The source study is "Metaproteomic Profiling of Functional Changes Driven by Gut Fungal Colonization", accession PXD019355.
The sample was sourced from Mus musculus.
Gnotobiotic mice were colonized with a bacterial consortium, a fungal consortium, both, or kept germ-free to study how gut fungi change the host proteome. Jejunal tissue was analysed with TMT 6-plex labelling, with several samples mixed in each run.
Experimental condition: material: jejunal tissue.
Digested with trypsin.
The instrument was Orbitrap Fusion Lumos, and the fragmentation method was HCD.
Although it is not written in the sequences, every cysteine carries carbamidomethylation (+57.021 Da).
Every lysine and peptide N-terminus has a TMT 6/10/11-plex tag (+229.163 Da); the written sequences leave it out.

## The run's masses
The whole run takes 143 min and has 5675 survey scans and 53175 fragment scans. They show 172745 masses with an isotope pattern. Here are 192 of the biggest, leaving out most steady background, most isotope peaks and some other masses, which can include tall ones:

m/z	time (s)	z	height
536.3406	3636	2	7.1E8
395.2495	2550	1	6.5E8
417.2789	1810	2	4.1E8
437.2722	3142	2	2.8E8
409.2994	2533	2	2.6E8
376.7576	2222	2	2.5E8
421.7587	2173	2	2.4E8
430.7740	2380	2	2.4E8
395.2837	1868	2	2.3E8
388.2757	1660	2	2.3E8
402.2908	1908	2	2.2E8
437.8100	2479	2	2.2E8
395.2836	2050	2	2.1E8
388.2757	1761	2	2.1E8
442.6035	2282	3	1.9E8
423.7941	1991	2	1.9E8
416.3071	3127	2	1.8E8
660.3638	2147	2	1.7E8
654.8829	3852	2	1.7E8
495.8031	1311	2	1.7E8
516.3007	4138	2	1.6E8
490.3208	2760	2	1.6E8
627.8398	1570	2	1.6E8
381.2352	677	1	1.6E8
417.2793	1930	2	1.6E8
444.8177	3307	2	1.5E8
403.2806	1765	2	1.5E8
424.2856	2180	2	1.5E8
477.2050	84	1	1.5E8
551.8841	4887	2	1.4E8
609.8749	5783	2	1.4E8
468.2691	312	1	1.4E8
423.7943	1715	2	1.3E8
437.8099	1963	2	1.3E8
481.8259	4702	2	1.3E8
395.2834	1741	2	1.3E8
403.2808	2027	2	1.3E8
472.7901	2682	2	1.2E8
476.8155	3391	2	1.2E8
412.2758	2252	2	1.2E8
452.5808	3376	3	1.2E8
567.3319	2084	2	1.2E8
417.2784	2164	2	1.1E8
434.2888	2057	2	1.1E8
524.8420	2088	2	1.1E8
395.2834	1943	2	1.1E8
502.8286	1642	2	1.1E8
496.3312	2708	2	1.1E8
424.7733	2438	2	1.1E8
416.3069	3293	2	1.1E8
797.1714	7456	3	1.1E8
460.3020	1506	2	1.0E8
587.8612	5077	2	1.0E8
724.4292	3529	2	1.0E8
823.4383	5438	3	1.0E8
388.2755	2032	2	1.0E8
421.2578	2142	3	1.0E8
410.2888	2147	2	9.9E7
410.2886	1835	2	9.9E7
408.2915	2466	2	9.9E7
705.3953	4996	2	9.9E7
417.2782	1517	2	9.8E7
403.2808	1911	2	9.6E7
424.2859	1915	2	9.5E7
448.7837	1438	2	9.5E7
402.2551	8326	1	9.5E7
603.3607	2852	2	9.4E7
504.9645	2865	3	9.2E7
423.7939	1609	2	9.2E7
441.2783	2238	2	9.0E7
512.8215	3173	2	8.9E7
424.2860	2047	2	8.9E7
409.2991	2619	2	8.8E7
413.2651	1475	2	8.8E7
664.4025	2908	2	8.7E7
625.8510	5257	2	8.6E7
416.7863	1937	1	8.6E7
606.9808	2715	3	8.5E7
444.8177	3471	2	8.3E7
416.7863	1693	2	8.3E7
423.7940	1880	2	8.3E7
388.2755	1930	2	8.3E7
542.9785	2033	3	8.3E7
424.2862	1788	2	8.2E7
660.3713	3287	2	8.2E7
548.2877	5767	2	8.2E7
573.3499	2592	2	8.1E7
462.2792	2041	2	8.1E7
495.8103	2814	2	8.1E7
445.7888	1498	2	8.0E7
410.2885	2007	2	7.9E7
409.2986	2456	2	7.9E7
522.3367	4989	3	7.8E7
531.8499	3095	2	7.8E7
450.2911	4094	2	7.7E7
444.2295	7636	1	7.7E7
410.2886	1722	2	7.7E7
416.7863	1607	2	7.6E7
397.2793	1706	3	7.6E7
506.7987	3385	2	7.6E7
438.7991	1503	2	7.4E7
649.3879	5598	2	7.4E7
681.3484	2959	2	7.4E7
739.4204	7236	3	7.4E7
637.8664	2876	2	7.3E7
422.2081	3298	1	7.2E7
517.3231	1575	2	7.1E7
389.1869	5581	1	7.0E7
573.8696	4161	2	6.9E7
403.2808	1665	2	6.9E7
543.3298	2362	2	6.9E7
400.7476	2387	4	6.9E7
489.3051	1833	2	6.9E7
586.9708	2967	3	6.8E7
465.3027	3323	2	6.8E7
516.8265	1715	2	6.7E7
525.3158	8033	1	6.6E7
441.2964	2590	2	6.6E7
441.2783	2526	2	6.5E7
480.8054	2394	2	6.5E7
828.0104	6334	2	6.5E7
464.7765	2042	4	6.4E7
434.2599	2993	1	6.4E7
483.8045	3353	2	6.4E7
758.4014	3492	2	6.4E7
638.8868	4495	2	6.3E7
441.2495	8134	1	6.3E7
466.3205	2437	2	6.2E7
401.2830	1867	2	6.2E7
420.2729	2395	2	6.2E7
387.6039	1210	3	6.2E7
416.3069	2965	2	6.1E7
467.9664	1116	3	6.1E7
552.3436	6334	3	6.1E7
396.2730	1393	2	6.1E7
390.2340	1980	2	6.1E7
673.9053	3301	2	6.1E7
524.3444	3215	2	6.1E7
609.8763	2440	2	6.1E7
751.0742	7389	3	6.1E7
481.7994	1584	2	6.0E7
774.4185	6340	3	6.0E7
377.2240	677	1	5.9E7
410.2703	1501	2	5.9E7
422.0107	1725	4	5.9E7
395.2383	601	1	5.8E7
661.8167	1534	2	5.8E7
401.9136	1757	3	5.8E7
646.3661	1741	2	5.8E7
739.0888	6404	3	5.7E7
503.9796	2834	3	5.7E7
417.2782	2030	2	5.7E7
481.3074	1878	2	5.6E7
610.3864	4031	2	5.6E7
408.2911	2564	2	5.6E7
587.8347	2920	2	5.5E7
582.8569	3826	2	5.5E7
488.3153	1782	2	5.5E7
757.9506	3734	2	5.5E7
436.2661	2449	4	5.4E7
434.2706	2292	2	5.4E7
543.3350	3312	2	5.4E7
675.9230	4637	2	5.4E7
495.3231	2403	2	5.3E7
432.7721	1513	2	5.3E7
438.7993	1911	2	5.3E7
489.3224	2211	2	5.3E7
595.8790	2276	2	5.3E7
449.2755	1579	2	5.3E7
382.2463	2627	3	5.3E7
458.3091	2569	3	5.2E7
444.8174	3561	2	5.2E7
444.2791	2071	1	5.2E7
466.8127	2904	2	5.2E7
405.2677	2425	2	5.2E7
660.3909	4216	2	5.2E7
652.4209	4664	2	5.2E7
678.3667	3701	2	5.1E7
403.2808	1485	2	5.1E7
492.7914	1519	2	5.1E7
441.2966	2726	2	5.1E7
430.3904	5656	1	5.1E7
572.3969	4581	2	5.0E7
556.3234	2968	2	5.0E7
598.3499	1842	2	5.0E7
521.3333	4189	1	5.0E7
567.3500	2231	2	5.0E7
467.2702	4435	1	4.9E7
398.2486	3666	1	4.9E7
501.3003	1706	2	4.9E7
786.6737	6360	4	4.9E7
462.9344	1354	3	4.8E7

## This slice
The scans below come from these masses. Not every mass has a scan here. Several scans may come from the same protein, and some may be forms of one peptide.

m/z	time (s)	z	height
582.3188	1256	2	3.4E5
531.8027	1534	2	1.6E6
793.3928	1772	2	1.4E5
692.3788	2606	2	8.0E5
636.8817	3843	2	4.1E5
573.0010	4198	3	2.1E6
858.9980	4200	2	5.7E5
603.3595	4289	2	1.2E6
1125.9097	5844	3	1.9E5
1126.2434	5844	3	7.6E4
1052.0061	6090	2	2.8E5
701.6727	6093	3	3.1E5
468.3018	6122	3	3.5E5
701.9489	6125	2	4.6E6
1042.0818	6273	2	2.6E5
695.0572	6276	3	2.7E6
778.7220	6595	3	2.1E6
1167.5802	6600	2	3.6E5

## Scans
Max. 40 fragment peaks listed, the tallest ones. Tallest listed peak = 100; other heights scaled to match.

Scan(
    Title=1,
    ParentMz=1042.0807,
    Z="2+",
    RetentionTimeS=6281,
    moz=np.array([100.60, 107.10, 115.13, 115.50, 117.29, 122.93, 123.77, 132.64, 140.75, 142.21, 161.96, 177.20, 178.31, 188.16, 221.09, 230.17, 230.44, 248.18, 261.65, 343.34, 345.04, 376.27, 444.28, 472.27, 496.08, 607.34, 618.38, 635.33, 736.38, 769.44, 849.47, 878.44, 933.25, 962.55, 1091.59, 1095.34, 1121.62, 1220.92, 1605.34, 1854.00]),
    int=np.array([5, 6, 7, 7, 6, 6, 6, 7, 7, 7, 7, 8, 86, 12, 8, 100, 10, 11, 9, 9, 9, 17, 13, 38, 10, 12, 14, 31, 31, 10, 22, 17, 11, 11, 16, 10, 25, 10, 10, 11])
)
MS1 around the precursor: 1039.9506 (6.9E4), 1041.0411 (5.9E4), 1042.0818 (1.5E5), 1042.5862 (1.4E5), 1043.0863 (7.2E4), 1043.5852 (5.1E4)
Ranking: {"NQYTLIEFNLNQK": "99%"}
Explained peaks: 230.17: whole tag | 472.27: b2 | 635.33: b3 | 736.38: b4 | 1121.62: y7 | 849.47: b5 | 376.27: y1 | 1091.59: b7 | 618.38: y3 | 444.28: a2 | 607.34: a3 | 962.55: b6

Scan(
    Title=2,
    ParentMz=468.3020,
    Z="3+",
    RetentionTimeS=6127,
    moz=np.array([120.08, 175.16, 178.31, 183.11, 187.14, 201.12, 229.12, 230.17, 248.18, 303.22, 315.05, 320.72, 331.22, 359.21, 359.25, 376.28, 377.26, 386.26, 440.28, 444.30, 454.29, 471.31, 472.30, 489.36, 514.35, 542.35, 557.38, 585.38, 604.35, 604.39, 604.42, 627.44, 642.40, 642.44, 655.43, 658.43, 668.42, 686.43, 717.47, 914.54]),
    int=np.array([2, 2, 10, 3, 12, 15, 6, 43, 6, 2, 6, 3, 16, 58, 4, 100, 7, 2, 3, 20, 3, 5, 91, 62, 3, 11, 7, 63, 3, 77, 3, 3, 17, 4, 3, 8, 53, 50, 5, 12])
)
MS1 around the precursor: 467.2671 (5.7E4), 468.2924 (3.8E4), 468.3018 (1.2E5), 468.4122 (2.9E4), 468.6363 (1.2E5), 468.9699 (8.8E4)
Ranking: {"EILTIDLK": "99%"}
Explained peaks: 376.28: y1 | 472.30: b2 | 604.39: y3 | 585.38: b3 | 489.36: y2 | 359.21: b1 | 668.42: b4-18 | 686.43: b4 | 230.17: whole tag | 444.30: a2 | 331.22: a1 | 201.12: int(ID-28) | 914.54: b6 | 658.43: a4 | 557.38: a3 | 229.12: int(ID) | 717.47: y4 | 359.25: y1-17 | 454.29: b2-18

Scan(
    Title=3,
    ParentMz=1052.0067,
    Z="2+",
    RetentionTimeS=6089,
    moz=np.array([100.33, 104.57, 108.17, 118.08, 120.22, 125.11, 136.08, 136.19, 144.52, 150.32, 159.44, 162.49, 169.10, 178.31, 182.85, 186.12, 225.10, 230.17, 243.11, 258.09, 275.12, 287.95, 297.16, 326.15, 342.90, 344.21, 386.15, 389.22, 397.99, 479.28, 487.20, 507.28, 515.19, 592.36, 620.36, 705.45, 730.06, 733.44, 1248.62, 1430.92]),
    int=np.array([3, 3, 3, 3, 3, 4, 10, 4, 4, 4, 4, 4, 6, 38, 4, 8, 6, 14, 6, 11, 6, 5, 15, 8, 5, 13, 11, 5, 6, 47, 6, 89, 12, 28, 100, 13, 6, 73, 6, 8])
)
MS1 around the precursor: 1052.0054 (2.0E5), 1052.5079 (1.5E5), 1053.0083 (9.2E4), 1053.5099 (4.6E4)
Ranking: no reliable match

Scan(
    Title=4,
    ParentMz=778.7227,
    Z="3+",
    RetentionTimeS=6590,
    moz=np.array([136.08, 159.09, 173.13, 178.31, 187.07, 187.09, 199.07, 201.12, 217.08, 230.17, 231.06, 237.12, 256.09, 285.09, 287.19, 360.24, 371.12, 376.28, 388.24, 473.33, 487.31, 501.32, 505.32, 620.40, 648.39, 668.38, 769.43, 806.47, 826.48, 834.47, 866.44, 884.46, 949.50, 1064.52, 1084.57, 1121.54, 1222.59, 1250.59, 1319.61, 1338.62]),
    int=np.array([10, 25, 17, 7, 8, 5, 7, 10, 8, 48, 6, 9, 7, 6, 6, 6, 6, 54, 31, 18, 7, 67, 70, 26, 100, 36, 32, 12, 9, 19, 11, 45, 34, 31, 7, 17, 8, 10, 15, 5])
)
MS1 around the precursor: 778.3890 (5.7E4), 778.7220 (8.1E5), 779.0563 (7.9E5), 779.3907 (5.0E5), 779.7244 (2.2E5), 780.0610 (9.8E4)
Ranking: {"GTLFWDDGESIDTYEK": "99%"}
Explained peaks: 648.39: b4 | 505.32: y2 | 501.32: b3 | 376.28: y1 | 230.17: whole tag | 884.46: y5 | 668.38: y3 | 949.50: b6 | 769.43: y4 | 1064.52: b7 | 388.24: b2 | 620.40: a4 | 159.09: imm W | 834.47: b5 | 473.33: a3 | 173.13: int(SI-28) | 1121.54: b8 | 1319.61: b10-18 | 806.47: a5 | 866.44: y5-18 | 1250.59: b9 | 136.08: imm Y | 201.12: int(SI) | 217.08: int(ES) | 1222.59: a9 | 187.07: int(GE) | 487.31: y2-18 | 1084.57: y7 | 199.07: int(ES-18) | 287.19: b1 | 231.06: int(DD) | 360.24: a2

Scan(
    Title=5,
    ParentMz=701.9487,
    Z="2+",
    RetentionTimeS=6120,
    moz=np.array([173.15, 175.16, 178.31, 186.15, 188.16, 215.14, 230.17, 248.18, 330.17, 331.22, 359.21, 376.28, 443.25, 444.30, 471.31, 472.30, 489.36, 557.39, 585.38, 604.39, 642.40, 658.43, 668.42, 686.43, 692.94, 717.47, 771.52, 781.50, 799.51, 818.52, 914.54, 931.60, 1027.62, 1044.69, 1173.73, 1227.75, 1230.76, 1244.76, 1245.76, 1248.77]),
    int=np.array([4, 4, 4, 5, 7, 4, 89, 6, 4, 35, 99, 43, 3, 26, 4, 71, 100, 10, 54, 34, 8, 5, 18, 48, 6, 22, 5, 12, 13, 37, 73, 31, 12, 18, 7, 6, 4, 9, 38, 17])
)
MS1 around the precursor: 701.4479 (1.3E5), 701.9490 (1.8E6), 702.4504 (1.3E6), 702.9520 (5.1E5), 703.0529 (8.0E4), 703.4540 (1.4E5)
Same neutral mass as scan 2, in a different charge state and at about the same time. Recurring here: scan 2's b2, b3, b4, b6, y1, y2, y3 and y4.
Ranking: {"EILTIDLK": "99%"}
Explained peaks: 489.36: y2 | 359.21: b1 | 230.17: whole tag | 914.54: b6 | 472.30: b2 | 585.38: b3 | 686.43: b4 | 376.28: y1 | 818.52: y5 | 331.22: a1 | 604.39: y3 | 931.60: y6 | 444.30: a2 | 717.47: y4 | 668.42: b4-18 | 1044.69: y7 | 799.51: b5 | 1027.62: b7 | 781.50: b5-18 | 557.39: a3 | 692.94: p-18^2 | 658.43: a4 | 771.52: a5 | 215.14: int(LT) | 330.17: int(TID) | 443.25: int(LTID)

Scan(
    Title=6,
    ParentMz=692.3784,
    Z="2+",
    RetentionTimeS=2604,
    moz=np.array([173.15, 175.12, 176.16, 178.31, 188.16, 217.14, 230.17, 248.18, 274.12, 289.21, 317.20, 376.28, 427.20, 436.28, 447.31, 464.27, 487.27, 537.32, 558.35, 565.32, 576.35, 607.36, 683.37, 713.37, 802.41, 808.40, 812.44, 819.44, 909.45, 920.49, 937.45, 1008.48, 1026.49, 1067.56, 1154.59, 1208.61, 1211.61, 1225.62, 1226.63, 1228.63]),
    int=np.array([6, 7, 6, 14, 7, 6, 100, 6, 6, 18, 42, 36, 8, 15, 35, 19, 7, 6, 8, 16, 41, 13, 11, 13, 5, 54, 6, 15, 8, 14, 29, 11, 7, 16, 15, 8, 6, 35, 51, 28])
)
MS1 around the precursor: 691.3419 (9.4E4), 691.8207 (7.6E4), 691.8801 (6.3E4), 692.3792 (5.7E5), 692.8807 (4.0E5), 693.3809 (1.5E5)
Ranking: {"SFTQDEAK": "99%"}
Explained peaks: 230.17: whole tag | 808.40: b5 | 317.20: b1 | 576.35: y3 | 376.28: y1 | 447.31: y2 | 937.45: b6 | 464.27: b2 | 289.21: a1 | 1067.56: y7 | 565.32: b3 | 819.44: y5 | 436.28: a2 | 920.49: y6 | 1008.48: b7 | 683.37: p-18^2 | 909.45: a6 | 558.35: y3-18 | 537.32: a3 | 802.41: y5-17

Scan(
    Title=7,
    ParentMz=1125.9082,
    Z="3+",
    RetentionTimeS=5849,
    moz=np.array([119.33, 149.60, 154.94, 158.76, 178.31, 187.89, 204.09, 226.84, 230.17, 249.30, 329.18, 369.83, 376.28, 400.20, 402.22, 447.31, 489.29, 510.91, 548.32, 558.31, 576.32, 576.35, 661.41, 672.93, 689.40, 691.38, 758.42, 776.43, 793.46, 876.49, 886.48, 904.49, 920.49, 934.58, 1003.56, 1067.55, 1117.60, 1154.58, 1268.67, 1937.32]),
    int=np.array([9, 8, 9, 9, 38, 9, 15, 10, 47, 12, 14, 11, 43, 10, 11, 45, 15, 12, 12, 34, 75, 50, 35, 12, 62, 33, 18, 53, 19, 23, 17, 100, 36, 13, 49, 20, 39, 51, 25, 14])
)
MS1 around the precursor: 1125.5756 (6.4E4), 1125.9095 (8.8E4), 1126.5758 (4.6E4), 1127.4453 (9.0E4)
Ranking: {"GTTSISQVNLTYGGNEQQLSFTQDEAK isolated at M+1": "98%"}
Explained peaks: 904.49: b7 | 576.32: b4 | 689.40: b5 | 776.43: b6 | 1154.58: y8 | 576.35: y3 | 1003.56: b8 | 230.17: whole tag | 447.31: y2 | 376.28: y1 | 1117.60: b9 | 920.49: y6 | 661.41: a5 | 558.31: b4-18 | 691.38: y4 | 876.49: a7 | 1067.55: y7 | 758.42: b6-18 | 886.48: b7-18 | 489.29: b3 | 329.18: int(ISQ) | 548.32: a4

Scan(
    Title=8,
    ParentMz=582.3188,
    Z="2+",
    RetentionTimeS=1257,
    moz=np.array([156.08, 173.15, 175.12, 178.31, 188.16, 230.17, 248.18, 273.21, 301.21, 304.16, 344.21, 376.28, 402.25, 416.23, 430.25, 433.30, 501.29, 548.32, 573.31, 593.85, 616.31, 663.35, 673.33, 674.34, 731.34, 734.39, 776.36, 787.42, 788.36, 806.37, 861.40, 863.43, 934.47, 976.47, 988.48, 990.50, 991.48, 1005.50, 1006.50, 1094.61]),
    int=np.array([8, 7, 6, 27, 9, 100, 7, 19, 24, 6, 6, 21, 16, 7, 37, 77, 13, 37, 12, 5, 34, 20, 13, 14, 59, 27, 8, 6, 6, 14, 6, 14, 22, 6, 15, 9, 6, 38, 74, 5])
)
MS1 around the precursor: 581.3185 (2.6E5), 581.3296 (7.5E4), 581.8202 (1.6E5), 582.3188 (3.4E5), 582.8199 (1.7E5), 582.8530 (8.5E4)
Ranking: {"AEADDGK": "99%"}
Explained peaks: 230.17: whole tag | 433.30: y2 | 731.34: b5 | 548.32: y3 | 430.25: b2 | 616.31: b4 | 734.39: y5 | 301.21: b1 | 376.28: y1 | 663.35: y4 | 273.21: a1 | 402.25: a2 | 863.43: y6 | 501.29: b3 | 573.31: p-18^2 | 788.36: b6

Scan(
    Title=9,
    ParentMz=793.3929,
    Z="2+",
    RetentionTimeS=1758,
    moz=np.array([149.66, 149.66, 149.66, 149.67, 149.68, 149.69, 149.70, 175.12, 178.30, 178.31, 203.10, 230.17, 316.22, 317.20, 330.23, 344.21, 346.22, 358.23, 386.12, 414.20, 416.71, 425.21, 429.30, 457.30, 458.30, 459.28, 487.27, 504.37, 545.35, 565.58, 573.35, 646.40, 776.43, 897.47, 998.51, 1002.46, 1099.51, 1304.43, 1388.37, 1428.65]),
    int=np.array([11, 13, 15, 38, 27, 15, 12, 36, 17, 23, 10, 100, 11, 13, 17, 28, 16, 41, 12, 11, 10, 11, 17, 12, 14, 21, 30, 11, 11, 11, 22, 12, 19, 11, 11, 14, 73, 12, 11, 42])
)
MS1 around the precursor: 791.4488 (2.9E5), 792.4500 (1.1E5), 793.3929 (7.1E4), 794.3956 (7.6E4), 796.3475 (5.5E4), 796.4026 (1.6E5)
Ranking: {"QEPAQNTYYSR": "99%"}
Explained peaks: 230.17: whole tag | 1099.51: y9 | 358.23: b1 | 175.12: y1 | 487.27: b2 | 459.28: a2 | 330.23: a1 | 1002.46: y8 | 425.21: y3 | 998.51: b7 | 897.47: b6

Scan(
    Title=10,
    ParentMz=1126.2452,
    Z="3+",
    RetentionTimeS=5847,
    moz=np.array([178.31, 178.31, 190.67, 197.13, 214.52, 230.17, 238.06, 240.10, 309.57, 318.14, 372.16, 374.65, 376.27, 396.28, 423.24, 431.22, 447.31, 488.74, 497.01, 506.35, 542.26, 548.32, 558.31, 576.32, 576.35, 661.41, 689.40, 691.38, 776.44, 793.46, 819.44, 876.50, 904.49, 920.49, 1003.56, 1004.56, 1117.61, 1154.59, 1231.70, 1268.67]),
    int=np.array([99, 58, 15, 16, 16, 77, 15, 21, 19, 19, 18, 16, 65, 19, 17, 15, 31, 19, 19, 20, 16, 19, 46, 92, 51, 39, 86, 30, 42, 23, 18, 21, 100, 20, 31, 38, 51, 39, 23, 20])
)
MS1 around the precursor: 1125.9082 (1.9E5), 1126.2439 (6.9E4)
Ranking: {"GTTSISQVNLTYGGNEQQLSFTQDEAK isolated at M+2": "98%"}
Explained peaks: 904.49: b7 | 576.32: b4 | 689.40: b5 | 230.17: whole tag | 376.27: y1 | 576.35: y3 | 1117.61: b9 | 558.31: b4-18 | 776.44: b6 | 661.41: a5 | 1154.59: y8 | 1004.56: b8 isotope | 1003.56: b8 | 447.31: y2 | 691.38: y4 | 876.50: a7 | 920.49: y6 | 548.32: a4 | 819.44: y5

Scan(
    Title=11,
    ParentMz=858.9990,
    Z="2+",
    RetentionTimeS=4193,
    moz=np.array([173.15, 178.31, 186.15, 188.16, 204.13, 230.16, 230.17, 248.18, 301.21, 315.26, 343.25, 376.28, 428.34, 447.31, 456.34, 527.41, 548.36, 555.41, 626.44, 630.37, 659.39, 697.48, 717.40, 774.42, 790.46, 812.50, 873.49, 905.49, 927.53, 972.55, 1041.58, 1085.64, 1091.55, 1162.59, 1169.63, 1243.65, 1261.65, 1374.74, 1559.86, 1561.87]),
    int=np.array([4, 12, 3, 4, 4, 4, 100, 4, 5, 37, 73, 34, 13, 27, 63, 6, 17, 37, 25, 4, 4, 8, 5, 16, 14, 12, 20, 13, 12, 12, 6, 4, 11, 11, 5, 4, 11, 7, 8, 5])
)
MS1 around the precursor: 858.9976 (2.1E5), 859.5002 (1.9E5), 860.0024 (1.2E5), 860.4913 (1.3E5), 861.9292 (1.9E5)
Ranking: {"LIVAADDNQTAK": "99%"}
Explained peaks: 230.17: whole tag | 343.25: b1 | 456.34: b2 | 555.41: b3 | 315.26: a1 | 376.28: y1 | 447.31: y2 | 626.44: b4 | 548.36: y3 | 790.46: y5 | 428.34: a2 | 905.49: y6 | 927.53: b7 | 812.50: b6 | 1162.59: y9 | 1261.65: y10 | 1091.55: y8 | 697.48: b5 | 1374.74: y11 | 527.41: a3 | 1041.58: b8 | 1169.63: b9 | 1243.65: y10-18 | 659.39: y4-17

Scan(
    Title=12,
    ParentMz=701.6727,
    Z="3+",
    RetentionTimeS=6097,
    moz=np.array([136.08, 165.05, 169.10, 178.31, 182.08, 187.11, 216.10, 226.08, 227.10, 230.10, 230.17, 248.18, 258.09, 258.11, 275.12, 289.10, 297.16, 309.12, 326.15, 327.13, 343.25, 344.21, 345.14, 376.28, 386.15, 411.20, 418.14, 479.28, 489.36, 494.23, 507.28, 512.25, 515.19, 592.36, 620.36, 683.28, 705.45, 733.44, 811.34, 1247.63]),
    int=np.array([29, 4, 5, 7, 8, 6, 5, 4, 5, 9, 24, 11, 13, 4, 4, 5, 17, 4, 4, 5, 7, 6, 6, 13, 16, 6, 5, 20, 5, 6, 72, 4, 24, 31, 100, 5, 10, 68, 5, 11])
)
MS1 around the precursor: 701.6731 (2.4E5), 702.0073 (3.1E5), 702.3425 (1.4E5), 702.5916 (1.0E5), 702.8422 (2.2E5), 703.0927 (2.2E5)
Ranking: {"GGYILPCQEPAQNTYY": "90%"}
Explained peaks: 620.36: b4 | 507.28: b3 | 733.44: b5 | 592.36: a4 | 136.08: imm Y | 515.19: int(PCQE) | 230.17: whole tag | 479.28: a3 | 297.16: int(PAQ) | 386.15: int(PCQ) | 258.09: int(PC) | 1247.63: b9 | 705.45: a5 | 230.10: int(PC-28) | 182.08: y1 | 411.20: int(PAQN) | 344.21: b2 | 345.14: y2 | 418.14: int(CQE) | 683.28: int(PCQEPA) | 169.10: int(PA) | 227.10: int(EP) | 289.10: int(CQ) | 216.10: int(NT) | 258.11: int(QE) | 512.25: int(PAQNT)

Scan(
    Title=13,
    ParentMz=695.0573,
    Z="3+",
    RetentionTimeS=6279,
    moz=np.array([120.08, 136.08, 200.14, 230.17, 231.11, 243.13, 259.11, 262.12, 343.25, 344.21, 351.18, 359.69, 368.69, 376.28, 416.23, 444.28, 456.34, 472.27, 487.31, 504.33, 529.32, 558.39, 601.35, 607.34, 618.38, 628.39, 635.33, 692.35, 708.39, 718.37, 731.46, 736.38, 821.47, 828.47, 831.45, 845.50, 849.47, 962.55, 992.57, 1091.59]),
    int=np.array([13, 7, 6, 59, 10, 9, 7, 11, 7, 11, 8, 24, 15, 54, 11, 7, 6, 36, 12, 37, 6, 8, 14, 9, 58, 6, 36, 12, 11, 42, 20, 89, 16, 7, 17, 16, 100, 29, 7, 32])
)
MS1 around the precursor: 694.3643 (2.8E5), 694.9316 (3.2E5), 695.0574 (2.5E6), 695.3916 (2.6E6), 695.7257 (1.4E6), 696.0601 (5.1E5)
The same neutral mass as scan 1, in a different charge state and at about the same time. Shared peaks include that scan's b2, b3, b4, b5, b6, b7, y1 and y3.
Ranking: {"NQYTLIEFNLNQK": "99%"}
Explained peaks: 849.47: b5 | 736.38: b4 | 230.17: whole tag | 618.38: y3 | 376.28: y1 | 718.37: b4-18 | 504.33: y2 | 472.27: b2 | 635.33: b3 | 1091.59: b7 | 962.55: b6 | 731.46: y4 | 831.45: b5-18 | 821.47: a5 | 845.50: y5 | 601.35: y3-17 | 120.08: imm F | 487.31: y2-17 | 344.21: b1 | 262.12: int(FN) | 708.39: a4 | 607.34: a3 | 243.13: int(IE) | 828.47: y5-17 | 992.57: y6 | 444.28: a2 | 136.08: imm Y

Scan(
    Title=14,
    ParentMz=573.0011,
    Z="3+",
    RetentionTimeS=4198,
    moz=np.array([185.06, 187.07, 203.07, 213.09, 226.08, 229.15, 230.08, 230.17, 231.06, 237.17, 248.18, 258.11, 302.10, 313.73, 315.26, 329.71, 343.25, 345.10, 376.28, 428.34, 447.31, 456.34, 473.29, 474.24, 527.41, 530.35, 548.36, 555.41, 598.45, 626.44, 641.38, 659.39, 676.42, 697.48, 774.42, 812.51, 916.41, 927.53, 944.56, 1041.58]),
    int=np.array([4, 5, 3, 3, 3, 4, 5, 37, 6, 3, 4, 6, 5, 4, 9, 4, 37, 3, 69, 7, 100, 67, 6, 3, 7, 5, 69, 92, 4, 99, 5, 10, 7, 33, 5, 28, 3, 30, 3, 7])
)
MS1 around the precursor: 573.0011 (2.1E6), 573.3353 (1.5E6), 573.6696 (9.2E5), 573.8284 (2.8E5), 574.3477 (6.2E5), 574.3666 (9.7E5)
The same neutral mass as scan 11, in a different charge state and at about the same time. Shared peaks include scan 11's b4, b5, b6, b7, b8, y1, y2 and y3.
Ranking: {"LIVAADDNQTAK": "99%"}
Explained peaks: 447.31: y2 | 626.44: b4 | 555.41: b3 | 548.36: y3 | 376.28: y1 | 456.34: b2 | 230.17: whole tag | 343.25: b1 | 697.48: b5 | 927.53: b7 | 812.51: b6 | 659.39: y4-17 | 315.26: a1 | 1041.58: b8 | 676.42: y4 | 428.34: a2 | 527.41: a3 | 231.06: int(DD) | 258.11: int(AAD) | 187.07: int(AD) | 230.08: int(DN) | 302.10: int(ADD) | 530.35: y3-18 | 329.71: y4-18^2 | 598.45: a4 | 345.10: int(DDN) | 203.07: int(DD-28)

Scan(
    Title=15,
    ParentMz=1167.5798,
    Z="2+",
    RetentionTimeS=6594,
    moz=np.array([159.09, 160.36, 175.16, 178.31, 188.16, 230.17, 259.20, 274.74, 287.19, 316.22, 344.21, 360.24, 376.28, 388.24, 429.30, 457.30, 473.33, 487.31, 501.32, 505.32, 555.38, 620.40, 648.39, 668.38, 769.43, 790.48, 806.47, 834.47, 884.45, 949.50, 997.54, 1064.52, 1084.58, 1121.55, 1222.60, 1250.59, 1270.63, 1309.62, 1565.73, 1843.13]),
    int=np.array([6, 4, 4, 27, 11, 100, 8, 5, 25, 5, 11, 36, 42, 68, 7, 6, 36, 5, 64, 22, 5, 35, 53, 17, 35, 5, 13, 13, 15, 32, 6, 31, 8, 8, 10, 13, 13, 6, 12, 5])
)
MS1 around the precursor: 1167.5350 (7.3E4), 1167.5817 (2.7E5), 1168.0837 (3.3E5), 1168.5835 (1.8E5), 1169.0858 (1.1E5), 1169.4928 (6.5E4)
Same neutral mass as scan 4, in a different charge state and at about the same time. Shared peaks include scan 4's b8, b9, y1, y2, y3, y4, y5 and y7.
Ranking: {"GTLFWDDGESIDTYEK": "99%"}
Explained peaks: 230.17: whole tag | 388.24: b2 | 501.32: b3 | 648.39: b4 | 376.28: y1 | 473.33: a3 | 360.24: a2 | 620.40: a4 | 769.43: y4 | 949.50: b6 | 1064.52: b7 | 287.19: b1 | 505.32: y2 | 668.38: y3 | 884.45: y5 | 806.47: a5 | 1270.63: y9 | 834.47: b5 | 1250.59: b9 | 1565.73: b12 | 1222.60: a9 | 1121.55: b8 | 1084.58: y7 | 259.20: a1 | 159.09: imm W | 997.54: y6 | 487.31: y2-18

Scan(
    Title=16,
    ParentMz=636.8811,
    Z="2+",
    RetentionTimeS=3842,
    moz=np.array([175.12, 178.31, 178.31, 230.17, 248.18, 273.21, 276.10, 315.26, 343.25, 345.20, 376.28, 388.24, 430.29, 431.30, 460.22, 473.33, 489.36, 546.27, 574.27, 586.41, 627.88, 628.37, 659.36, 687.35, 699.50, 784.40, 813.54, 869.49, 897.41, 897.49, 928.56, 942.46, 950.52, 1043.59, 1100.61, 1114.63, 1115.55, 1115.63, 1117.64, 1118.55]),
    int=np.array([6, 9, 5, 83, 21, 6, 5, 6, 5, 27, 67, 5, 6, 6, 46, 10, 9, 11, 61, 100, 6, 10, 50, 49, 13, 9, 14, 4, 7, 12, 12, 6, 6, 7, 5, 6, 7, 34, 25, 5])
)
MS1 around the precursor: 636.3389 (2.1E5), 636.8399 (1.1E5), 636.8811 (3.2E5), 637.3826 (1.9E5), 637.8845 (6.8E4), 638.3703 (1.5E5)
Ranking: {"DDNLPIK": "99%"}
Explained peaks: 586.41: y3 | 230.17: whole tag | 376.28: y1 | 574.27: b3 | 659.36: a4 | 687.35: b4 | 460.22: b2 | 345.20: b1 | 813.54: y5 | 699.50: y4 | 928.56: y6 | 897.49: b6 | 546.27: a3 | 628.37: p-17^2 | 489.36: y2 | 784.40: b5 | 627.88: p-18^2 | 869.49: a6

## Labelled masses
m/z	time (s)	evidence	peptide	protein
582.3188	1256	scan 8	AEADDGK	Cd2ap
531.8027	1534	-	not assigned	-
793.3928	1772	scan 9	QEPAQNTYYSR	Sis
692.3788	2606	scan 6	SFTQDEAK	Sis
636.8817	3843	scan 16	DDNLPIK	Cd2ap
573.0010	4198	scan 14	LIVAADDNQTAK	Sis
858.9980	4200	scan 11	LIVAADDNQTAK	Sis
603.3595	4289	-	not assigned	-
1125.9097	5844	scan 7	GTTSISQVNLTYGGNEQQLSFTQDEAK isolated at M+1	Sis
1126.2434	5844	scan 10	GTTSISQVNLTYGGNEQQLSFTQDEAK isolated at M+2	Sis
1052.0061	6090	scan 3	not assigned	-
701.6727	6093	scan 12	GGYILPCQEPAQNTYY	Sis
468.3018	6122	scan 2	EILTIDLK	Sis
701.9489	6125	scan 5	EILTIDLK	Sis
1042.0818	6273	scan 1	NQYTLIEFNLNQK	Sis
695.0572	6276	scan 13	NQYTLIEFNLNQK	Sis
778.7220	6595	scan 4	GTLFWDDGESIDTYEK	Sis
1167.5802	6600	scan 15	GTLFWDDGESIDTYEK	Sis

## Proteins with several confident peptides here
- Scans 1, 2, 4, 5, 6, 7, 9, 10, 11, 12, 13, 14 and 15: 8 peptides of Sucrase-isomaltase, intestinal (Sis, F8VQM5). These scans cover residues 1678-1695, 1701-1741 and 1769-1803 of its 1818 residues.
- Scans 8 and 16: 2 peptides of CD2-associated protein (Cd2ap, Q9JLQ0). These scans cover residues 65-71 and 571-577 of its 637 residues.